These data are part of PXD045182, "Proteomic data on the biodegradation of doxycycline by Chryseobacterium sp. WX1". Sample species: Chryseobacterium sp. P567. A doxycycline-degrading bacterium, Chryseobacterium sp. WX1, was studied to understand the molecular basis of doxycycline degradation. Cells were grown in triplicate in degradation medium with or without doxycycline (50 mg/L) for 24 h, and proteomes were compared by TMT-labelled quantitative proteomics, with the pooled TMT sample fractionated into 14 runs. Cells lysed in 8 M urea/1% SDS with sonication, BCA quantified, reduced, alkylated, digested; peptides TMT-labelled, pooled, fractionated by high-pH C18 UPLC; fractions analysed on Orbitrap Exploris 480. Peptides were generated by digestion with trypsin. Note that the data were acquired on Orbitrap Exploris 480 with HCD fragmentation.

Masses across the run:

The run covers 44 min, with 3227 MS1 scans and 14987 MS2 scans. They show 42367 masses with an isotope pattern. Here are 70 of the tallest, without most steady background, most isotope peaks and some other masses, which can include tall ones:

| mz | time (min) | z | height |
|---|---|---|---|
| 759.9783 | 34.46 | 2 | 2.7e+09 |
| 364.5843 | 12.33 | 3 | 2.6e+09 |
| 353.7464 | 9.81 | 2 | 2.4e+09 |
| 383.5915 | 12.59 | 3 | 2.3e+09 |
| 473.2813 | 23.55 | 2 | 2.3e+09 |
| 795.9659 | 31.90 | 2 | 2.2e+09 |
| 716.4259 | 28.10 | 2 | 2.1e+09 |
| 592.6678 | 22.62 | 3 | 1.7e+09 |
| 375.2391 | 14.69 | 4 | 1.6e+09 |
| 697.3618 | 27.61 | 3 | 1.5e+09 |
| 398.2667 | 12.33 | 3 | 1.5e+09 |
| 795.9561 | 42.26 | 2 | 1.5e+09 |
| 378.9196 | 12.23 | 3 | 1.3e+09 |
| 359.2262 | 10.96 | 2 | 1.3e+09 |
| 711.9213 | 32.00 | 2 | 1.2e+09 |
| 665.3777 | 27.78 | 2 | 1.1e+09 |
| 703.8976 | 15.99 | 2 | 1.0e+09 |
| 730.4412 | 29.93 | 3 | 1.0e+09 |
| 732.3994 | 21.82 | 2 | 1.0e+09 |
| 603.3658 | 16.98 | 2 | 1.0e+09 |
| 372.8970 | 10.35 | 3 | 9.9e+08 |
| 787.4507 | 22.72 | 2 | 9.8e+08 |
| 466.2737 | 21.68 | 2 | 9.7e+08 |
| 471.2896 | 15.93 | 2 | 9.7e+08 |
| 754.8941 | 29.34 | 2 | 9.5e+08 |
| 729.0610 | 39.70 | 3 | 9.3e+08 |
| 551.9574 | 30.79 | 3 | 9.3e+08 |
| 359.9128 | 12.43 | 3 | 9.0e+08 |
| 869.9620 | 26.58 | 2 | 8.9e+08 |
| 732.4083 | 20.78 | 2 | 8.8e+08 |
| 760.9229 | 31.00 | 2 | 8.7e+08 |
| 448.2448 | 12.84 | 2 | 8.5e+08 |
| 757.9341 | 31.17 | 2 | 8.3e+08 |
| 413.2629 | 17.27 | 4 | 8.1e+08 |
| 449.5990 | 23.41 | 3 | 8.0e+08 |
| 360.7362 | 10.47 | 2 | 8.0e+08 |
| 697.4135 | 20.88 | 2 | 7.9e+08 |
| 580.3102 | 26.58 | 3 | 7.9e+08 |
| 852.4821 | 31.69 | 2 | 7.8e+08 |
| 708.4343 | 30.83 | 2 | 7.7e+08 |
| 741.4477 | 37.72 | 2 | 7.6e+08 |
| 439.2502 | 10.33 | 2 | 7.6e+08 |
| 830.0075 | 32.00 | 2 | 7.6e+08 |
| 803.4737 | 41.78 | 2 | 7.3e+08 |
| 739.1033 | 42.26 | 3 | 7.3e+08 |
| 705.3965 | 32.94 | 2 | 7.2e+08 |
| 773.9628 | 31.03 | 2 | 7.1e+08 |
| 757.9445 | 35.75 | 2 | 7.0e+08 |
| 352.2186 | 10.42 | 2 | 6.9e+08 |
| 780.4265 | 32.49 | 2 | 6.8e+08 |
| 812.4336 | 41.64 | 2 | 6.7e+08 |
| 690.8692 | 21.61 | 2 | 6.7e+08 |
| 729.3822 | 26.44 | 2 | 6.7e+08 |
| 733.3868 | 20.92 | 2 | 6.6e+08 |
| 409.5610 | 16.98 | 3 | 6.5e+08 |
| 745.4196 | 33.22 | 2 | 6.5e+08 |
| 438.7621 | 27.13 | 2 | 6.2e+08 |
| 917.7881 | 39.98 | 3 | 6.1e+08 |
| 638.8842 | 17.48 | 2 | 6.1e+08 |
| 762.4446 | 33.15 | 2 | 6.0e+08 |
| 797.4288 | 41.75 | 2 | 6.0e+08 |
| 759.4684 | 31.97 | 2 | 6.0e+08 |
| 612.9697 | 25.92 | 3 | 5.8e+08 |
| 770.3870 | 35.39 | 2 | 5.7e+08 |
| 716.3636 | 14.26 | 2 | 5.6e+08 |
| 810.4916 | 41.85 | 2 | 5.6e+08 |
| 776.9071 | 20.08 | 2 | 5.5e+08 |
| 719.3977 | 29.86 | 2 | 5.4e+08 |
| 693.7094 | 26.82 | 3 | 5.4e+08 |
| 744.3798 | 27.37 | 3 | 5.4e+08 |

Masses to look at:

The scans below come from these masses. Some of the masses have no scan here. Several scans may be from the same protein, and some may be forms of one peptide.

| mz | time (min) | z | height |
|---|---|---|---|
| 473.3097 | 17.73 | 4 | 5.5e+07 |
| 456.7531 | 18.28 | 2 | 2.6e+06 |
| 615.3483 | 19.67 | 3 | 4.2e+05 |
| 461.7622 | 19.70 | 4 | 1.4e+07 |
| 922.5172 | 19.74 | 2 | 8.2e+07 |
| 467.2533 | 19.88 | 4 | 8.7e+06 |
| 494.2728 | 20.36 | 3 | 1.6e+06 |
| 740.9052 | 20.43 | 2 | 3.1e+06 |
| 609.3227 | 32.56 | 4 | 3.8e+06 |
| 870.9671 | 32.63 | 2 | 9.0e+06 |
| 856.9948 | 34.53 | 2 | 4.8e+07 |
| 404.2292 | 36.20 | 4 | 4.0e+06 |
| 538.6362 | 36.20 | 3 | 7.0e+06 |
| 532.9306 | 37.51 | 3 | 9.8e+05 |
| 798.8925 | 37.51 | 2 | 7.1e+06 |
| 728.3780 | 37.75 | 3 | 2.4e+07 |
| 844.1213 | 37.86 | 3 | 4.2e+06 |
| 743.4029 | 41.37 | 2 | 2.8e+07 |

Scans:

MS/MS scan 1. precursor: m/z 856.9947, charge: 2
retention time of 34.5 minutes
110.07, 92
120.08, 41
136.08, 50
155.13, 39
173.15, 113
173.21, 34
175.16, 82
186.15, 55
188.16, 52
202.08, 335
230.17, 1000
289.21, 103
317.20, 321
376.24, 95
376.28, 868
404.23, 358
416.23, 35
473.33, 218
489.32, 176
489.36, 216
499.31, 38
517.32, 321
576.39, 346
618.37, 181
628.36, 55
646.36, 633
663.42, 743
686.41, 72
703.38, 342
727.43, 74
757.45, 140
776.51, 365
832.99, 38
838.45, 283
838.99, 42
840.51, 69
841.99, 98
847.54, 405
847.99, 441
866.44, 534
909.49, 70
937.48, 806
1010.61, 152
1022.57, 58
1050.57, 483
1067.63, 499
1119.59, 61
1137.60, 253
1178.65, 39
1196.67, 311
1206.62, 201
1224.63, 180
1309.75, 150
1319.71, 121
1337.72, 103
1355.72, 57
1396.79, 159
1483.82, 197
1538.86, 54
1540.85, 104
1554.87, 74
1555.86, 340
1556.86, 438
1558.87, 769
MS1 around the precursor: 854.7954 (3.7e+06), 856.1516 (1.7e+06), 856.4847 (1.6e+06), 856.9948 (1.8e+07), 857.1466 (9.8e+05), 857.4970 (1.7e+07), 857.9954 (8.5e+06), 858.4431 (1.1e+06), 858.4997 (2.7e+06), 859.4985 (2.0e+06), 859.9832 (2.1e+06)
Proposed sequence: (tmt)-SSLEGYAISSIK(tmt), probability 99%
Fragment annotation:
376.28 → y1
489.36 → y2
576.39 → y3
663.42 → y4
776.51 → y5
847.54 → y6
1010.61 → y7
1067.63 → y8
1196.67 → y9
1309.75 → y10
1396.79 → y11
317.20 → b1
404.23 → b2
517.32 → b3
646.36 → b4
703.38 → b5
866.44 → b6
937.48 → b7
1050.57 → b8
1137.60 → b9
1224.63 → b10
1337.72 → b11
1178.65 → y9-H2O
499.31 → b3-H2O
1119.59 → b9-H2O
1206.62 → b10-H2O
1319.71 → b11-H2O
289.21 → a1
376.24 → a2
489.32 → a3
618.37 → a4
838.45 → a6
909.49 → a7
1022.57 → a8
847.99 → precursor-H2O 2+
136.08 → immonium Y
230.17 → intact tag

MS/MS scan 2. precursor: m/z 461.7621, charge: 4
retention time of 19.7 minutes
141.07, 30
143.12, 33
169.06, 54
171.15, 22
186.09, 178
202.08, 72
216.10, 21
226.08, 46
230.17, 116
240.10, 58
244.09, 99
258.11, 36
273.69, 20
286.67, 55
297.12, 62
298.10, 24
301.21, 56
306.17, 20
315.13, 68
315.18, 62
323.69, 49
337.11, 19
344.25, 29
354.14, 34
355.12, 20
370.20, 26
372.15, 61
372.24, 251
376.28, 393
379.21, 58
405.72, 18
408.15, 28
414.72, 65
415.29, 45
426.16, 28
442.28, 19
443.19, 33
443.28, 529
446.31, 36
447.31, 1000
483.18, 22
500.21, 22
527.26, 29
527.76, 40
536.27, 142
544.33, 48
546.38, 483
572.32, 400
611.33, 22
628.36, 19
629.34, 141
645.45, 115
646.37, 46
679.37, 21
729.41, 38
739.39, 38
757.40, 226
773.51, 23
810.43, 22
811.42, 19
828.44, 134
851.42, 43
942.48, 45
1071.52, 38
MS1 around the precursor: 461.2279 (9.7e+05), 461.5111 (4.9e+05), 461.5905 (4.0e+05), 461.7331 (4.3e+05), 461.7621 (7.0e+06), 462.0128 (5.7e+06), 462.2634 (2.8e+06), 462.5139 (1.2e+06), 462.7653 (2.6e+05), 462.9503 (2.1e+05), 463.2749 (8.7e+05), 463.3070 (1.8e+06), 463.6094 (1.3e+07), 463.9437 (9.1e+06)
Proposed sequence: (tmt)-AAAEGQANEQVVAK(tmt), probability 99%
Fragment annotation:
376.28 → y1
447.31 → y2
546.38 → y3
273.69 → y3 2+
645.45 → y4
773.51 → y5
301.21 → b1
372.24 → b2
443.28 → b3
572.32 → b4
629.34 → b5
757.40 → b6
828.44 → b7
942.48 → b8
1071.52 → b9
611.33 → b5-H2O
739.39 → b6-H2O
810.43 → b7-H2O
811.42 → b7-NH3
344.25 → a2
415.29 → a3
544.33 → a4
729.41 → a6
186.09 → int. GQ
216.10 → int. NE-CO
226.08 → int. NE-H2O
240.10 → int. EQ-H2O
244.09 → int. NE
258.11 → int. EQ
297.12 → int. EGQ-H2O
315.13 → int. EGQ
354.14 → int. NEQ-H2O
372.15 → int. NEQ
230.17 → intact tag

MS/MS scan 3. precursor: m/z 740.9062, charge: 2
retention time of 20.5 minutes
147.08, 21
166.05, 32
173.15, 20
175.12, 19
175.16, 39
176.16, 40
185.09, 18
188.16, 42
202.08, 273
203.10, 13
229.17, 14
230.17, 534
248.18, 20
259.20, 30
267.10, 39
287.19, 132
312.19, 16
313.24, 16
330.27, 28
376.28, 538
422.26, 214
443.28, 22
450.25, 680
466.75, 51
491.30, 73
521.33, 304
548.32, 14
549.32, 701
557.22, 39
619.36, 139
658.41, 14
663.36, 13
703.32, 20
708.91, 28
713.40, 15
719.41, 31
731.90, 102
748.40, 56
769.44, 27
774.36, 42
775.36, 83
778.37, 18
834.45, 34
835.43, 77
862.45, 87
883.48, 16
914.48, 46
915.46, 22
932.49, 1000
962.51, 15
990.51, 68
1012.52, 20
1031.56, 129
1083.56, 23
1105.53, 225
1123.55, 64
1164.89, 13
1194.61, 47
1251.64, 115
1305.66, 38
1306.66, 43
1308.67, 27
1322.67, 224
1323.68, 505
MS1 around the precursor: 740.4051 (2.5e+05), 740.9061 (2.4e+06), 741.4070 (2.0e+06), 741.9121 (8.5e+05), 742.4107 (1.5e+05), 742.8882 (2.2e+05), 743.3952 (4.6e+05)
Proposed sequence: (tmt)-GYVPSEQN(deam)K(tmt), probability 99%
Fragment annotation:
376.28 → y1
491.30 → y2
619.36 → y3
748.40 → y4
835.43 → y5
932.49 → y6
466.75 → y6 2+
1031.56 → y7
1194.61 → y8
287.19 → b1
450.25 → b2
549.32 → b3
862.45 → b6
990.51 → b7
1105.53 → b8
914.48 → y6-H2O
915.46 → y6-NH3
259.20 → a1
422.26 → a2
521.33 → a3
834.45 → a6
962.51 → a7
731.90 → precursor-H2O 2+
185.09 → int. PS
557.22 → int. PSEQN(deam)
230.17 → intact tag

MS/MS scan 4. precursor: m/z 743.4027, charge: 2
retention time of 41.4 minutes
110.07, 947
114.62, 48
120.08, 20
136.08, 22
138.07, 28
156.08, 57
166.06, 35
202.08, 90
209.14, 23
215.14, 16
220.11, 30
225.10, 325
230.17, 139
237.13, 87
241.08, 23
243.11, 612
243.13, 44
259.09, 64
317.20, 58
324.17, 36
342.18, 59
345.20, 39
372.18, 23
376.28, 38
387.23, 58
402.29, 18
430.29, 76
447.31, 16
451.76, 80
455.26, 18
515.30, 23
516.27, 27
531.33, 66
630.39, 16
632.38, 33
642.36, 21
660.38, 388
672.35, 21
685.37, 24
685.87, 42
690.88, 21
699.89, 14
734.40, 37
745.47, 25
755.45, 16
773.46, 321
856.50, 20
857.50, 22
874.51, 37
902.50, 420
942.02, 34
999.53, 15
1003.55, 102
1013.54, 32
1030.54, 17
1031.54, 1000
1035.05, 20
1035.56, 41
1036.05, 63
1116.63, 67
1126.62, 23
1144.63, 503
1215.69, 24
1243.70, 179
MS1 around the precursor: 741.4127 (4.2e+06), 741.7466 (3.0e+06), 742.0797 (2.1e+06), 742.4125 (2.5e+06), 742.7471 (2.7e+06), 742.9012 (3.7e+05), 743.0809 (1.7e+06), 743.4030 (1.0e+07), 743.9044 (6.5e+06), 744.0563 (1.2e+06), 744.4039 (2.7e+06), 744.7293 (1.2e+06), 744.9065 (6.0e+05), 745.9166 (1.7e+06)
Proposed sequence: (tmt)-SLTELEELVHS, probability 99%
Fragment annotation:
243.11 → y2
342.18 → y3
455.26 → y4
317.20 → b1
430.29 → b2
531.33 → b3
660.38 → b4
773.46 → b5
902.50 → b6
1031.54 → b7
1144.63 → b8
1243.70 → b9
690.88 → b10 2+
225.10 → y2-H2O
324.17 → y3-H2O
642.36 → b4-H2O
755.45 → b5-H2O
1013.54 → b7-H2O
1126.62 → b8-H2O
402.29 → a2
632.38 → a4
745.47 → a5
874.51 → a6
1003.55 → a7
1116.63 → a8
734.40 → precursor-H2O 2+
209.14 → int. VH-CO
215.14 → int. LT
237.13 → int. VH
241.08 → int. EE-H2O
243.13 → int. EL
259.09 → int. EE
372.18 → int. ELE
110.07 → immonium H
230.17 → intact tag

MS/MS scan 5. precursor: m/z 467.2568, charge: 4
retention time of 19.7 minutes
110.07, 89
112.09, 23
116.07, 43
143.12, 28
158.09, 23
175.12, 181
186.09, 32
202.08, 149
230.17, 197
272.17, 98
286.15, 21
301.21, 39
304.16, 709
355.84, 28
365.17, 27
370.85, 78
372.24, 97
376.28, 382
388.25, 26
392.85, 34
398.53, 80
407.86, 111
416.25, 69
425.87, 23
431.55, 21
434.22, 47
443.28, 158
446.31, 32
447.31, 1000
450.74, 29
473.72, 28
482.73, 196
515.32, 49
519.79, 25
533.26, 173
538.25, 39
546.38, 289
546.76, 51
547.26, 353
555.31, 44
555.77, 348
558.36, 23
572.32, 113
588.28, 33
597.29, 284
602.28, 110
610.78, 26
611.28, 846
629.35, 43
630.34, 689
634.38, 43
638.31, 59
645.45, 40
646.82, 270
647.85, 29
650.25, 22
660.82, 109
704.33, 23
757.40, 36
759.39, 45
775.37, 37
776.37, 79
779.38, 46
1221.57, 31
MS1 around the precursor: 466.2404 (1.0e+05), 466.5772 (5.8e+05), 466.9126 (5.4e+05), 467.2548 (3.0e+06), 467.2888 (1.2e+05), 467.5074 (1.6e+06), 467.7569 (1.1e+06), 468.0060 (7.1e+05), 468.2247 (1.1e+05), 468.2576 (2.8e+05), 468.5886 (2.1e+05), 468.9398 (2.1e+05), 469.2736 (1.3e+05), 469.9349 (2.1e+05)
Compared with scan 2, this peptide measures about 21.98 Da heavier. The peaks in common include scan 2's b3, b4, b5, b6, y1, y2, y3 and y4.
Proposed sequence: (tmt)-AAAEGQANEQVVAK(tmt) and a sodium ion in place of a proton (+21.982 Da), position not fixed by the fragments, probability 90%
Fragment annotation:
376.28 → y1
447.31 → y2
546.38 → y3
645.45 → y4
519.79 → y7 2+
555.31 → y8 2+
647.85 → y10 2+
301.21 → b1
372.24 → b2
443.28 → b3
572.32 → b4
629.35 → b5
757.40 → b6
1221.57 → b10
230.17 → intact tag

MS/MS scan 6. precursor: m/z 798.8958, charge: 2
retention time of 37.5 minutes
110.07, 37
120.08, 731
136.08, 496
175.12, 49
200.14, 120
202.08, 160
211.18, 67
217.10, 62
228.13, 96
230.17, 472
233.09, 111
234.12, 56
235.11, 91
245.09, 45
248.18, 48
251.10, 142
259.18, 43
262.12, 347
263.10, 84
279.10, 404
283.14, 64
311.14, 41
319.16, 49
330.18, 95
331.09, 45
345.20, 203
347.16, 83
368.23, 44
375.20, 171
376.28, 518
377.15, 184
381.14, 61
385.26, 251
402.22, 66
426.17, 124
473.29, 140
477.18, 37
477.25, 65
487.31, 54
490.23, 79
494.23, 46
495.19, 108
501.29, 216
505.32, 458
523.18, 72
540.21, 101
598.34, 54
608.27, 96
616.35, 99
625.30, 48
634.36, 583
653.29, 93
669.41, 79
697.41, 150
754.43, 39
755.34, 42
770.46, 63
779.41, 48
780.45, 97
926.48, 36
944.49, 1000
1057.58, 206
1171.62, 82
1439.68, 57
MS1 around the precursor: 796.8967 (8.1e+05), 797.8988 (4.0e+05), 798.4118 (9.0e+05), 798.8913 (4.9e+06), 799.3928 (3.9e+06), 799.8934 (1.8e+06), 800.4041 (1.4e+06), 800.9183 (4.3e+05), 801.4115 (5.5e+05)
Proposed sequence: YDFNLFYEEK(tmt), probability 99%
Fragment annotation:
376.28 → y1
505.32 → y2
634.36 → y3
944.49 → y5
1057.58 → y6
1171.62 → y7
279.10 → b2
426.17 → b3
540.21 → b4
653.29 → b5
487.31 → y2-H2O
616.35 → y3-H2O
779.41 → y4-H2O
926.48 → y5-H2O
523.18 → b4-NH3
251.10 → a2
625.30 → a5
200.14 → int. NL-CO
228.13 → int. NL
234.12 → int. FN-CO
235.11 → int. DF-CO
262.12 → int. FN
263.10 → int. DF
283.14 → int. FY-CO
311.14 → int. FY
375.20 → int. FNL
377.15 → int. DFN
490.23 → int. DFNL
120.08 → immonium F
136.08 → immonium Y
230.17 → intact tag

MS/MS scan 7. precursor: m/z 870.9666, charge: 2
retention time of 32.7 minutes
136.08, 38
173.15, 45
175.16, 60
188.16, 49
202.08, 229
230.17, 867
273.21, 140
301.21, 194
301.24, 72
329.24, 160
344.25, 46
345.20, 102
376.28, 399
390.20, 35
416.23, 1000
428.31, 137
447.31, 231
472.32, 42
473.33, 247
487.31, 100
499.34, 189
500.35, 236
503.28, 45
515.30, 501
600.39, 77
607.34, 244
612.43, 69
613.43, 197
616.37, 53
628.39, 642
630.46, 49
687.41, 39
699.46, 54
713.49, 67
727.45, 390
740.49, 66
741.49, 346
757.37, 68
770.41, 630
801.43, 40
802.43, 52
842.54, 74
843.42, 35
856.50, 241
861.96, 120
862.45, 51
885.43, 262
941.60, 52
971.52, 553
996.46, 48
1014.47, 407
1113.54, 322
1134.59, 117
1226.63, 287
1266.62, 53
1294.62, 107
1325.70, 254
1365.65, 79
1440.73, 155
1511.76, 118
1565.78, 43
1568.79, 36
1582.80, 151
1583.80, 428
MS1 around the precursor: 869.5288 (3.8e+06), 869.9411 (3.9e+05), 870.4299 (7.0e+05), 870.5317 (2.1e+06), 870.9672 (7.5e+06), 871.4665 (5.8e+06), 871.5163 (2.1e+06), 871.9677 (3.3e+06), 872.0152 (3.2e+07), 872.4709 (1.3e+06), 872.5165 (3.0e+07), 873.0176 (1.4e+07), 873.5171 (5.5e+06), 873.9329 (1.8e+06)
Proposed sequence: (tmt)-ADVLVEDYC(cam)AK(tmt), probability 99%
Fragment annotation:
376.28 → y1
447.31 → y2
607.34 → y3
770.41 → y4
885.43 → y5
1014.47 → y6
1113.54 → y7
1226.63 → y8
1325.70 → y9
1440.73 → y10
301.21 → b1
416.23 → b2
515.30 → b3
628.39 → b4
727.45 → b5
856.50 → b6
971.52 → b7
1134.59 → b8
1294.62 → b9
1365.65 → b10
996.46 → y6-H2O
273.21 → a1
487.31 → a3
600.39 → a4
699.46 → a5
1266.62 → a9
861.96 → precursor-H2O 2+
862.45 → precursor-NH3 2+
136.08 → immonium Y
230.17 → intact tag

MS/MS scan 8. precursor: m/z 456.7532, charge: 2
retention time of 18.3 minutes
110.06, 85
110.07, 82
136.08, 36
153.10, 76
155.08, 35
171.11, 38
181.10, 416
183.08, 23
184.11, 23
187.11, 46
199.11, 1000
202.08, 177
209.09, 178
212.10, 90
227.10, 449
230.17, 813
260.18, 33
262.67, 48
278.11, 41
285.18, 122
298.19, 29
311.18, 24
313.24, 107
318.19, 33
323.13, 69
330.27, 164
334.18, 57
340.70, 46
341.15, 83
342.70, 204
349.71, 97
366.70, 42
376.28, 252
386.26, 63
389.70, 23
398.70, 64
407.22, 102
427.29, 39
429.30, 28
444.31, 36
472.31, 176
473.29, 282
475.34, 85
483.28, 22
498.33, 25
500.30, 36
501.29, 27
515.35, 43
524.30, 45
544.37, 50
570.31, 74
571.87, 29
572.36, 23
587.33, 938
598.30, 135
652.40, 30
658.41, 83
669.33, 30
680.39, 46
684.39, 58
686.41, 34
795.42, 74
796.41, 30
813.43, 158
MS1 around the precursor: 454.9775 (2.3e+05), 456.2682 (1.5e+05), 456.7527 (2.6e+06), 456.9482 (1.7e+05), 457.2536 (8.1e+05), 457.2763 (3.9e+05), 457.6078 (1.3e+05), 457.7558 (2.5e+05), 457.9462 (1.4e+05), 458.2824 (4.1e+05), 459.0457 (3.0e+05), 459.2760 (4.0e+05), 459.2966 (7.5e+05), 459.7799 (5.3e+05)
Proposed sequence: no confident match

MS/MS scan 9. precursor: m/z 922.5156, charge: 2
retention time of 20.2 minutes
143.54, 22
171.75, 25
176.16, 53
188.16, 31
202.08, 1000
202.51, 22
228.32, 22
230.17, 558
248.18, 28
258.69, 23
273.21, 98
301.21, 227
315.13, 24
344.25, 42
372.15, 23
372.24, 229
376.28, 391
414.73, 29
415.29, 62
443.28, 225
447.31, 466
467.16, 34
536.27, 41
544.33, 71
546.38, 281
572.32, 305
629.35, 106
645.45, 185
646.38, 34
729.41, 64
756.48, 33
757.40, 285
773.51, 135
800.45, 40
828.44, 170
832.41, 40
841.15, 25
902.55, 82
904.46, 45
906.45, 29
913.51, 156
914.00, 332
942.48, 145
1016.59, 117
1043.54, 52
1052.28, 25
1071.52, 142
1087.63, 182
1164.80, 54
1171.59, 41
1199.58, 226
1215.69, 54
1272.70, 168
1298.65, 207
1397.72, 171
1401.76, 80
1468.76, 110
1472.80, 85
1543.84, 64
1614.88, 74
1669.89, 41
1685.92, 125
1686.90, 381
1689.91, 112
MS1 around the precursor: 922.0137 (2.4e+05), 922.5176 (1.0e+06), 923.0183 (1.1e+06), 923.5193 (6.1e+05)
The same neutral mass as scan 2, in a different charge state. Shared peaks include that scan's b7, b8, b9, y1, y2, y3, y4 and y5.
Proposed sequence: (tmt)-AAAEGQANEQVVAK(tmt), probability 99%
Fragment annotation:
376.28 → y1
447.31 → y2
546.38 → y3
645.45 → y4
773.51 → y5
902.55 → y6
1016.59 → y7
1087.63 → y8
1215.69 → y9
1272.70 → y10
1401.76 → y11
301.21 → b1
372.24 → b2
443.28 → b3
572.32 → b4
629.35 → b5
757.40 → b6
828.44 → b7
942.48 → b8
1071.52 → b9
1199.58 → b10
1298.65 → b11
1397.72 → b12
1468.76 → b13
756.48 → y5-NH3
273.21 → a1
344.25 → a2
415.29 → a3
544.33 → a4
729.41 → a6
800.45 → a7
1171.59 → a10
913.51 → precursor-H2O 2+
914.00 → precursor-NH3 2+
315.13 → int. EGQ
372.15 → int. NEQ
230.17 → intact tag

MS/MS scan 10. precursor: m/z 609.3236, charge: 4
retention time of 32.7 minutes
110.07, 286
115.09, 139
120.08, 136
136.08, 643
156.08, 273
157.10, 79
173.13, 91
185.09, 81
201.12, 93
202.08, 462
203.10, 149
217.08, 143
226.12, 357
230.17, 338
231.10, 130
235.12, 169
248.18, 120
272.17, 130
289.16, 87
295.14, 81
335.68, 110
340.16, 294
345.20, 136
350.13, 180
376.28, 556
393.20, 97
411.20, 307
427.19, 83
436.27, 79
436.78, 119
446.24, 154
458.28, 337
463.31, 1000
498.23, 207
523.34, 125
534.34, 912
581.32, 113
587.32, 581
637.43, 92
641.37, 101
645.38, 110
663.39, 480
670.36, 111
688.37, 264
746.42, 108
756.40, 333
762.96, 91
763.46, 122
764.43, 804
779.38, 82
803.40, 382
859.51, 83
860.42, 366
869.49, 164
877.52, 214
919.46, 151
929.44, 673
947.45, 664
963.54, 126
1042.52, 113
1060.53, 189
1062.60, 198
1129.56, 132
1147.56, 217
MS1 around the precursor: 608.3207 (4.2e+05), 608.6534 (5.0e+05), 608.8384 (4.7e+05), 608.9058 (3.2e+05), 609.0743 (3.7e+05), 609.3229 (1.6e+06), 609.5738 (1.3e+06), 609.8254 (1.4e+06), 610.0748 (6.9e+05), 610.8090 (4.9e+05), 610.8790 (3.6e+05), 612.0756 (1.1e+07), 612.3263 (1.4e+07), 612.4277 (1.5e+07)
Proposed sequence: (tmt)-DIETDGSISPQNALTEASK(tmt), probability 99%
Fragment annotation:
376.28 → y1
463.31 → y2
534.34 → y3
663.39 → y4
764.43 → y5
877.52 → y6
1062.60 → y8
345.20 → b1
458.28 → b2
587.32 → b3
688.37 → b4
803.40 → b5
860.42 → b6
947.45 → b7
1060.53 → b8
1147.56 → b9
645.38 → y4-H2O
746.42 → y5-H2O
859.51 → y6-H2O
670.36 → b4-H2O
929.44 → b7-H2O
1042.52 → b8-H2O
1129.56 → b9-H2O
919.46 → a7
157.10 → int. SP-CO
173.13 → int. SI-CO
185.09 → int. SP
201.12 → int. SI
203.10 → int. ET-CO
217.08 → int. TD
226.12 → int. PQ
231.10 → int. ET
340.16 → int. PQN
411.20 → int. PQNA
427.19 → int. SPQN
230.17 → intact tag

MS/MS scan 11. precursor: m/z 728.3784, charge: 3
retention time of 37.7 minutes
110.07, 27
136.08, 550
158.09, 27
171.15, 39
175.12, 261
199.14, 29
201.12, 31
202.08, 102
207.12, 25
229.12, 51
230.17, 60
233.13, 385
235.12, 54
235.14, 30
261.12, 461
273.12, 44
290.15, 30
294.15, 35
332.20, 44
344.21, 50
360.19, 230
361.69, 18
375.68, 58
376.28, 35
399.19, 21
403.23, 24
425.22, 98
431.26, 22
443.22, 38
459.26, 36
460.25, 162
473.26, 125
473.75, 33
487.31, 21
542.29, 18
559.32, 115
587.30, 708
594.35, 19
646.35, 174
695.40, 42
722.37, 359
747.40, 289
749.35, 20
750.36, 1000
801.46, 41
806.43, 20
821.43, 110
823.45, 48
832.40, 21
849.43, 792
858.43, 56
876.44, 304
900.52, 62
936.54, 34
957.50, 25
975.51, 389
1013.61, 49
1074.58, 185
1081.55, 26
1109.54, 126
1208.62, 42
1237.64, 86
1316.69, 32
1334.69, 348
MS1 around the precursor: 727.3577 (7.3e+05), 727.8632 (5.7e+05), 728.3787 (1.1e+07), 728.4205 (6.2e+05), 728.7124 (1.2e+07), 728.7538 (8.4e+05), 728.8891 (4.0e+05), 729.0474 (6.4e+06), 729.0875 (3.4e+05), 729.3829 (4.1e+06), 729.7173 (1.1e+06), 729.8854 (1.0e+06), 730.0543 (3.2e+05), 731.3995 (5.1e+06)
Proposed sequence: (tmt)-NENYVPYVVETSVGLDR, probability 99%
Fragment annotation:
175.12 → y1
290.15 → y2
403.23 → y3
460.25 → y4
559.32 → y5
646.35 → y6
747.40 → y7
876.44 → y8
975.51 → y9
1074.58 → y10
1237.64 → y11
1334.69 → y12
344.21 → b1
473.26 → b2
587.30 → b3
750.36 → b4
849.43 → b5
1109.54 → b7
1208.62 → b8
158.09 → y1-NH3
273.12 → y2-NH3
443.22 → y4-NH3
542.29 → y5-NH3
858.43 → y8-H2O
957.50 → y9-H2O
1316.69 → y12-H2O
832.40 → b5-NH3
821.43 → a5
1081.55 → a7
722.37 → precursor-H2O 3+
171.15 → int. VV-CO
199.14 → int. VV
201.12 → int. VE-CO
229.12 → int. VE
233.13 → int. PY-CO
261.12 → int. PY
360.19 → int. YVP
459.26 → int. VPYV
136.08 → immonium Y
230.17 → intact tag

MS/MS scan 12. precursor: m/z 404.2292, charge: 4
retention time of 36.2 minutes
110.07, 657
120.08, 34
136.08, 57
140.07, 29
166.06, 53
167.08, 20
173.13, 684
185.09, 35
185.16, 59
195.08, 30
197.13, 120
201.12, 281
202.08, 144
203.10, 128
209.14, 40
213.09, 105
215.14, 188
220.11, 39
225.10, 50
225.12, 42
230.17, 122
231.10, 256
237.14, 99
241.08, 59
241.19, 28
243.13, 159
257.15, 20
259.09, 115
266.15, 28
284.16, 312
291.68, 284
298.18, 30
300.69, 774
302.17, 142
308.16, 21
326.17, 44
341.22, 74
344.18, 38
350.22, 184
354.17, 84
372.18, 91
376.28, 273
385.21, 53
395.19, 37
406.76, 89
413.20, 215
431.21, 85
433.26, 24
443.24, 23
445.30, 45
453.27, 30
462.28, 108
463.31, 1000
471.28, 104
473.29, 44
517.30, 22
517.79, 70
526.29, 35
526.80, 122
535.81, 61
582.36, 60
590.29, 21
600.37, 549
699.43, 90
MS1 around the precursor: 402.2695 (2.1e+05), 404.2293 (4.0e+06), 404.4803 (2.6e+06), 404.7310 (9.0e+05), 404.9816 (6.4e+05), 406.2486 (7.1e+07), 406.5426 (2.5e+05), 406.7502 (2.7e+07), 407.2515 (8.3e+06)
Proposed sequence: SLTELEELVHSK(tmt), probability 99%
Fragment annotation:
376.28 → y1
463.31 → y2
600.37 → y3
300.69 → y3 2+
699.43 → y4
350.22 → y4 2+
406.76 → y5 2+
471.28 → y6 2+
535.81 → y7 2+
201.12 → b2
302.17 → b3
431.21 → b4
445.30 → y2-H2O
582.36 → y3-H2O
291.68 → y3-H2O 2+
341.22 → y4-H2O 2+
462.28 → y6-H2O 2+
526.80 → y7-H2O 2+
284.16 → b3-H2O
413.20 → b4-H2O
526.29 → b5-H2O
173.13 → a2
197.13 → int. LT-H2O
203.10 → int. TE-CO
209.14 → int. VH-CO
213.09 → int. TE-H2O
215.14 → int. LT
225.10 → int. HS
225.12 → int. EL-H2O
231.10 → int. TE
237.14 → int. VH
241.08 → int. EE-H2O
243.13 → int. EL
259.09 → int. EE
326.17 → int. LTE-H2O
344.18 → int. LTE
354.17 → int. ELE-H2O
372.18 → int. ELE
110.07 → immonium H
230.17 → intact tag

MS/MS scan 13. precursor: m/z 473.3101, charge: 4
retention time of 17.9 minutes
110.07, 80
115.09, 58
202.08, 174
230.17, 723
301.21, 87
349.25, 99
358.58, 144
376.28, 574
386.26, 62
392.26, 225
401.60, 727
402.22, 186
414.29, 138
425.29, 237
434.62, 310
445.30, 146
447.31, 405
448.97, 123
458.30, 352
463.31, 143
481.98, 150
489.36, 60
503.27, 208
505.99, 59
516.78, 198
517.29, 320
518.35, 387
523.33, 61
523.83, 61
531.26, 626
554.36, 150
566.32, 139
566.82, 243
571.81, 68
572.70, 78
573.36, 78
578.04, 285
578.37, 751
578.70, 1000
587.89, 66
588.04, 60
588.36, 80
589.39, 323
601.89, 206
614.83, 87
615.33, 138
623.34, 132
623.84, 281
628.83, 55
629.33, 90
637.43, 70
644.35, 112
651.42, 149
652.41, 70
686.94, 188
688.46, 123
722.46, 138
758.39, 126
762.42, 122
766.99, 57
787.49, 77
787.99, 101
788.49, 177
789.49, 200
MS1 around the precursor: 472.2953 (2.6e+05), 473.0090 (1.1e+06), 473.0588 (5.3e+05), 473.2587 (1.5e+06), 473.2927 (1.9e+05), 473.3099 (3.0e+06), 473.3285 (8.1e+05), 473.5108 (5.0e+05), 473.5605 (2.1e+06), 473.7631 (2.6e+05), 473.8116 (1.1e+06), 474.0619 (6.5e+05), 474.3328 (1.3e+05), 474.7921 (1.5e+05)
Proposed sequence: (tmt)-K(tmt)K(tmt)EEVAAAK(tmt), probability 99%
Fragment annotation:
376.28 → y1
447.31 → y2
518.35 → y3
589.39 → y4
688.46 → y5
652.41 → y8 2+
358.58 → b3 3+
601.89 → b4 2+
401.60 → b4 3+
651.42 → b5 2+
434.62 → b5 3+
686.94 → b6 2+
458.30 → b6 3+
722.46 → b7 2+
481.98 → b7 3+
230.17 → intact tag

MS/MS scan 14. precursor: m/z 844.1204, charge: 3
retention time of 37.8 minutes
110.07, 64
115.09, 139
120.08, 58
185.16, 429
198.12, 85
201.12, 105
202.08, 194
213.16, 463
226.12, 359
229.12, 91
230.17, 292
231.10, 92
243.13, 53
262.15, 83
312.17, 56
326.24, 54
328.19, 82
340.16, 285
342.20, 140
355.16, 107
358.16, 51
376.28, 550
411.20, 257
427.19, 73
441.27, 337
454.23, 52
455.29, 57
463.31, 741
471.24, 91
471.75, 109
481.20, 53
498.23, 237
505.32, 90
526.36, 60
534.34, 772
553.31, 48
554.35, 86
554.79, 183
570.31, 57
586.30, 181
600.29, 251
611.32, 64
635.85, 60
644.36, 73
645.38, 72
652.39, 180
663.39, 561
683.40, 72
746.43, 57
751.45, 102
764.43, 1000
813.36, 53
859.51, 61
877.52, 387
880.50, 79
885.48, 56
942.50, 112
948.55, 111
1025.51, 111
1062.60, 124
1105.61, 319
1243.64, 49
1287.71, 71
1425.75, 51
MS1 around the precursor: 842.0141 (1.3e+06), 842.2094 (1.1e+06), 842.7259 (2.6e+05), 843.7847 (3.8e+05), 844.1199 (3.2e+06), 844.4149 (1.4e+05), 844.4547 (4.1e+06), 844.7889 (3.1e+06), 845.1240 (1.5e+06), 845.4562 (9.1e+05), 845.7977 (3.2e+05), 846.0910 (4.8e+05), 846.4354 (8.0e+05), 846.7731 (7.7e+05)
Compared with scan 10, this peptide measures about 96.07 Da heavier. Recurring here: that scan's y1, y2, y3, y4, y5, y6 and y8. Moved by the same mass: scan 10's b1 to 441.27 (b4 here), b2 to 554.35 (b5 here), b3 to 683.40 (b6 here), b9 to 1243.64 (b12 here).
Proposed sequence: LVLDIETDGSISPQNALTEASK(tmt), probability 99%
Fragment annotation:
376.28 → y1
463.31 → y2
534.34 → y3
663.39 → y4
764.43 → y5
877.52 → y6
948.55 → y7
1062.60 → y8
1287.71 → y10
644.36 → y10 2+
213.16 → b2
326.24 → b3
441.27 → b4
554.35 → b5
683.40 → b6
1243.64 → b12
645.38 → y4-H2O
746.43 → y5-H2O
859.51 → y6-H2O
635.85 → y10-NH3 2+
1025.51 → b10-H2O
185.16 → a2
526.36 → a5
198.12 → int. PQ-CO
201.12 → int. SI
226.12 → int. PQ
229.12 → int. LD
231.10 → int. ET
243.13 → int. IE
328.19 → int. VLD
340.16 → int. PQN
342.20 → int. LDI
358.16 → int. DIE
411.20 → int. PQNA
427.19 → int. SPQN
471.24 → int. LDIE
230.17 → intact tag

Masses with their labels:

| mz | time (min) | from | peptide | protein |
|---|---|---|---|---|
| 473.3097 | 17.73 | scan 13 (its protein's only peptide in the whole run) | (tmt)-K(tmt)K(tmt)EEVAAAK(tmt) | trpC (rests on one peptide) |
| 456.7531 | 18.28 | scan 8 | unknown | - |
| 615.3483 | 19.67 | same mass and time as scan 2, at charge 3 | (tmt)-AAAEGQANEQVVAK(tmt) | rpoA |
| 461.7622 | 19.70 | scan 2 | (tmt)-AAAEGQANEQVVAK(tmt) | rpoA |
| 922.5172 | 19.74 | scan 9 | (tmt)-AAAEGQANEQVVAK(tmt) | rpoA |
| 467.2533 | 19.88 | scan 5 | (tmt)-AAAEGQANEQVVAK(tmt) with a sodium ion in place of a proton (+21.982 Da); the site is not settled | rpoA |
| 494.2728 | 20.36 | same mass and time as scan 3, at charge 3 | (tmt)-GYVPSEQN(deam)K(tmt) | rpoA |
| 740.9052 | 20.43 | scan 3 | (tmt)-GYVPSEQN(deam)K(tmt) | rpoA |
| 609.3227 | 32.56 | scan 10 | (tmt)-DIETDGSISPQNALTEASK(tmt) | rpoA |
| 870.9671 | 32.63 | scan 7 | (tmt)-ADVLVEDYC(cam)AK(tmt) | glyQS |
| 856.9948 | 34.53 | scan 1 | (tmt)-SSLEGYAISSIK(tmt) | rpoA |
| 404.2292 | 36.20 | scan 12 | SLTELEELVHSK(tmt) | rpoA |
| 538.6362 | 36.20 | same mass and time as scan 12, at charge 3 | SLTELEELVHSK(tmt) | rpoA |
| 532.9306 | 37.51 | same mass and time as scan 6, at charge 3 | YDFNLFYEEK(tmt) | glyQS |
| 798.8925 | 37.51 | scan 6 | YDFNLFYEEK(tmt) | glyQS |
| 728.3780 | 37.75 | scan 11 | (tmt)-NENYVPYVVETSVGLDR | glyQS |
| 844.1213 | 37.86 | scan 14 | LVLDIETDGSISPQNALTEASK(tmt) | rpoA |
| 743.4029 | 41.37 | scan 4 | (tmt)-SLTELEELVHS | rpoA |

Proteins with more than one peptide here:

- Scans 1, 2, 3, 4, 5, 9, 10, 12 and 14: 7 peptides of DNA-directed RNA polymerase subunit alpha (rpoA, A0A411DNM4, Chryseobacterium indologenes). These scans cover residues 47-58, 90-103, 151-159, 198-219 and 303-314 of its 331 residues.
- Scans 6, 7 and 11: 3 peptides of Glycine--tRNA ligase (glyQS, A0A1Z3W6S5, Chryseobacterium indologenes). These scans cover residues 102-112, 363-379 and 438-447 of its 513 residues.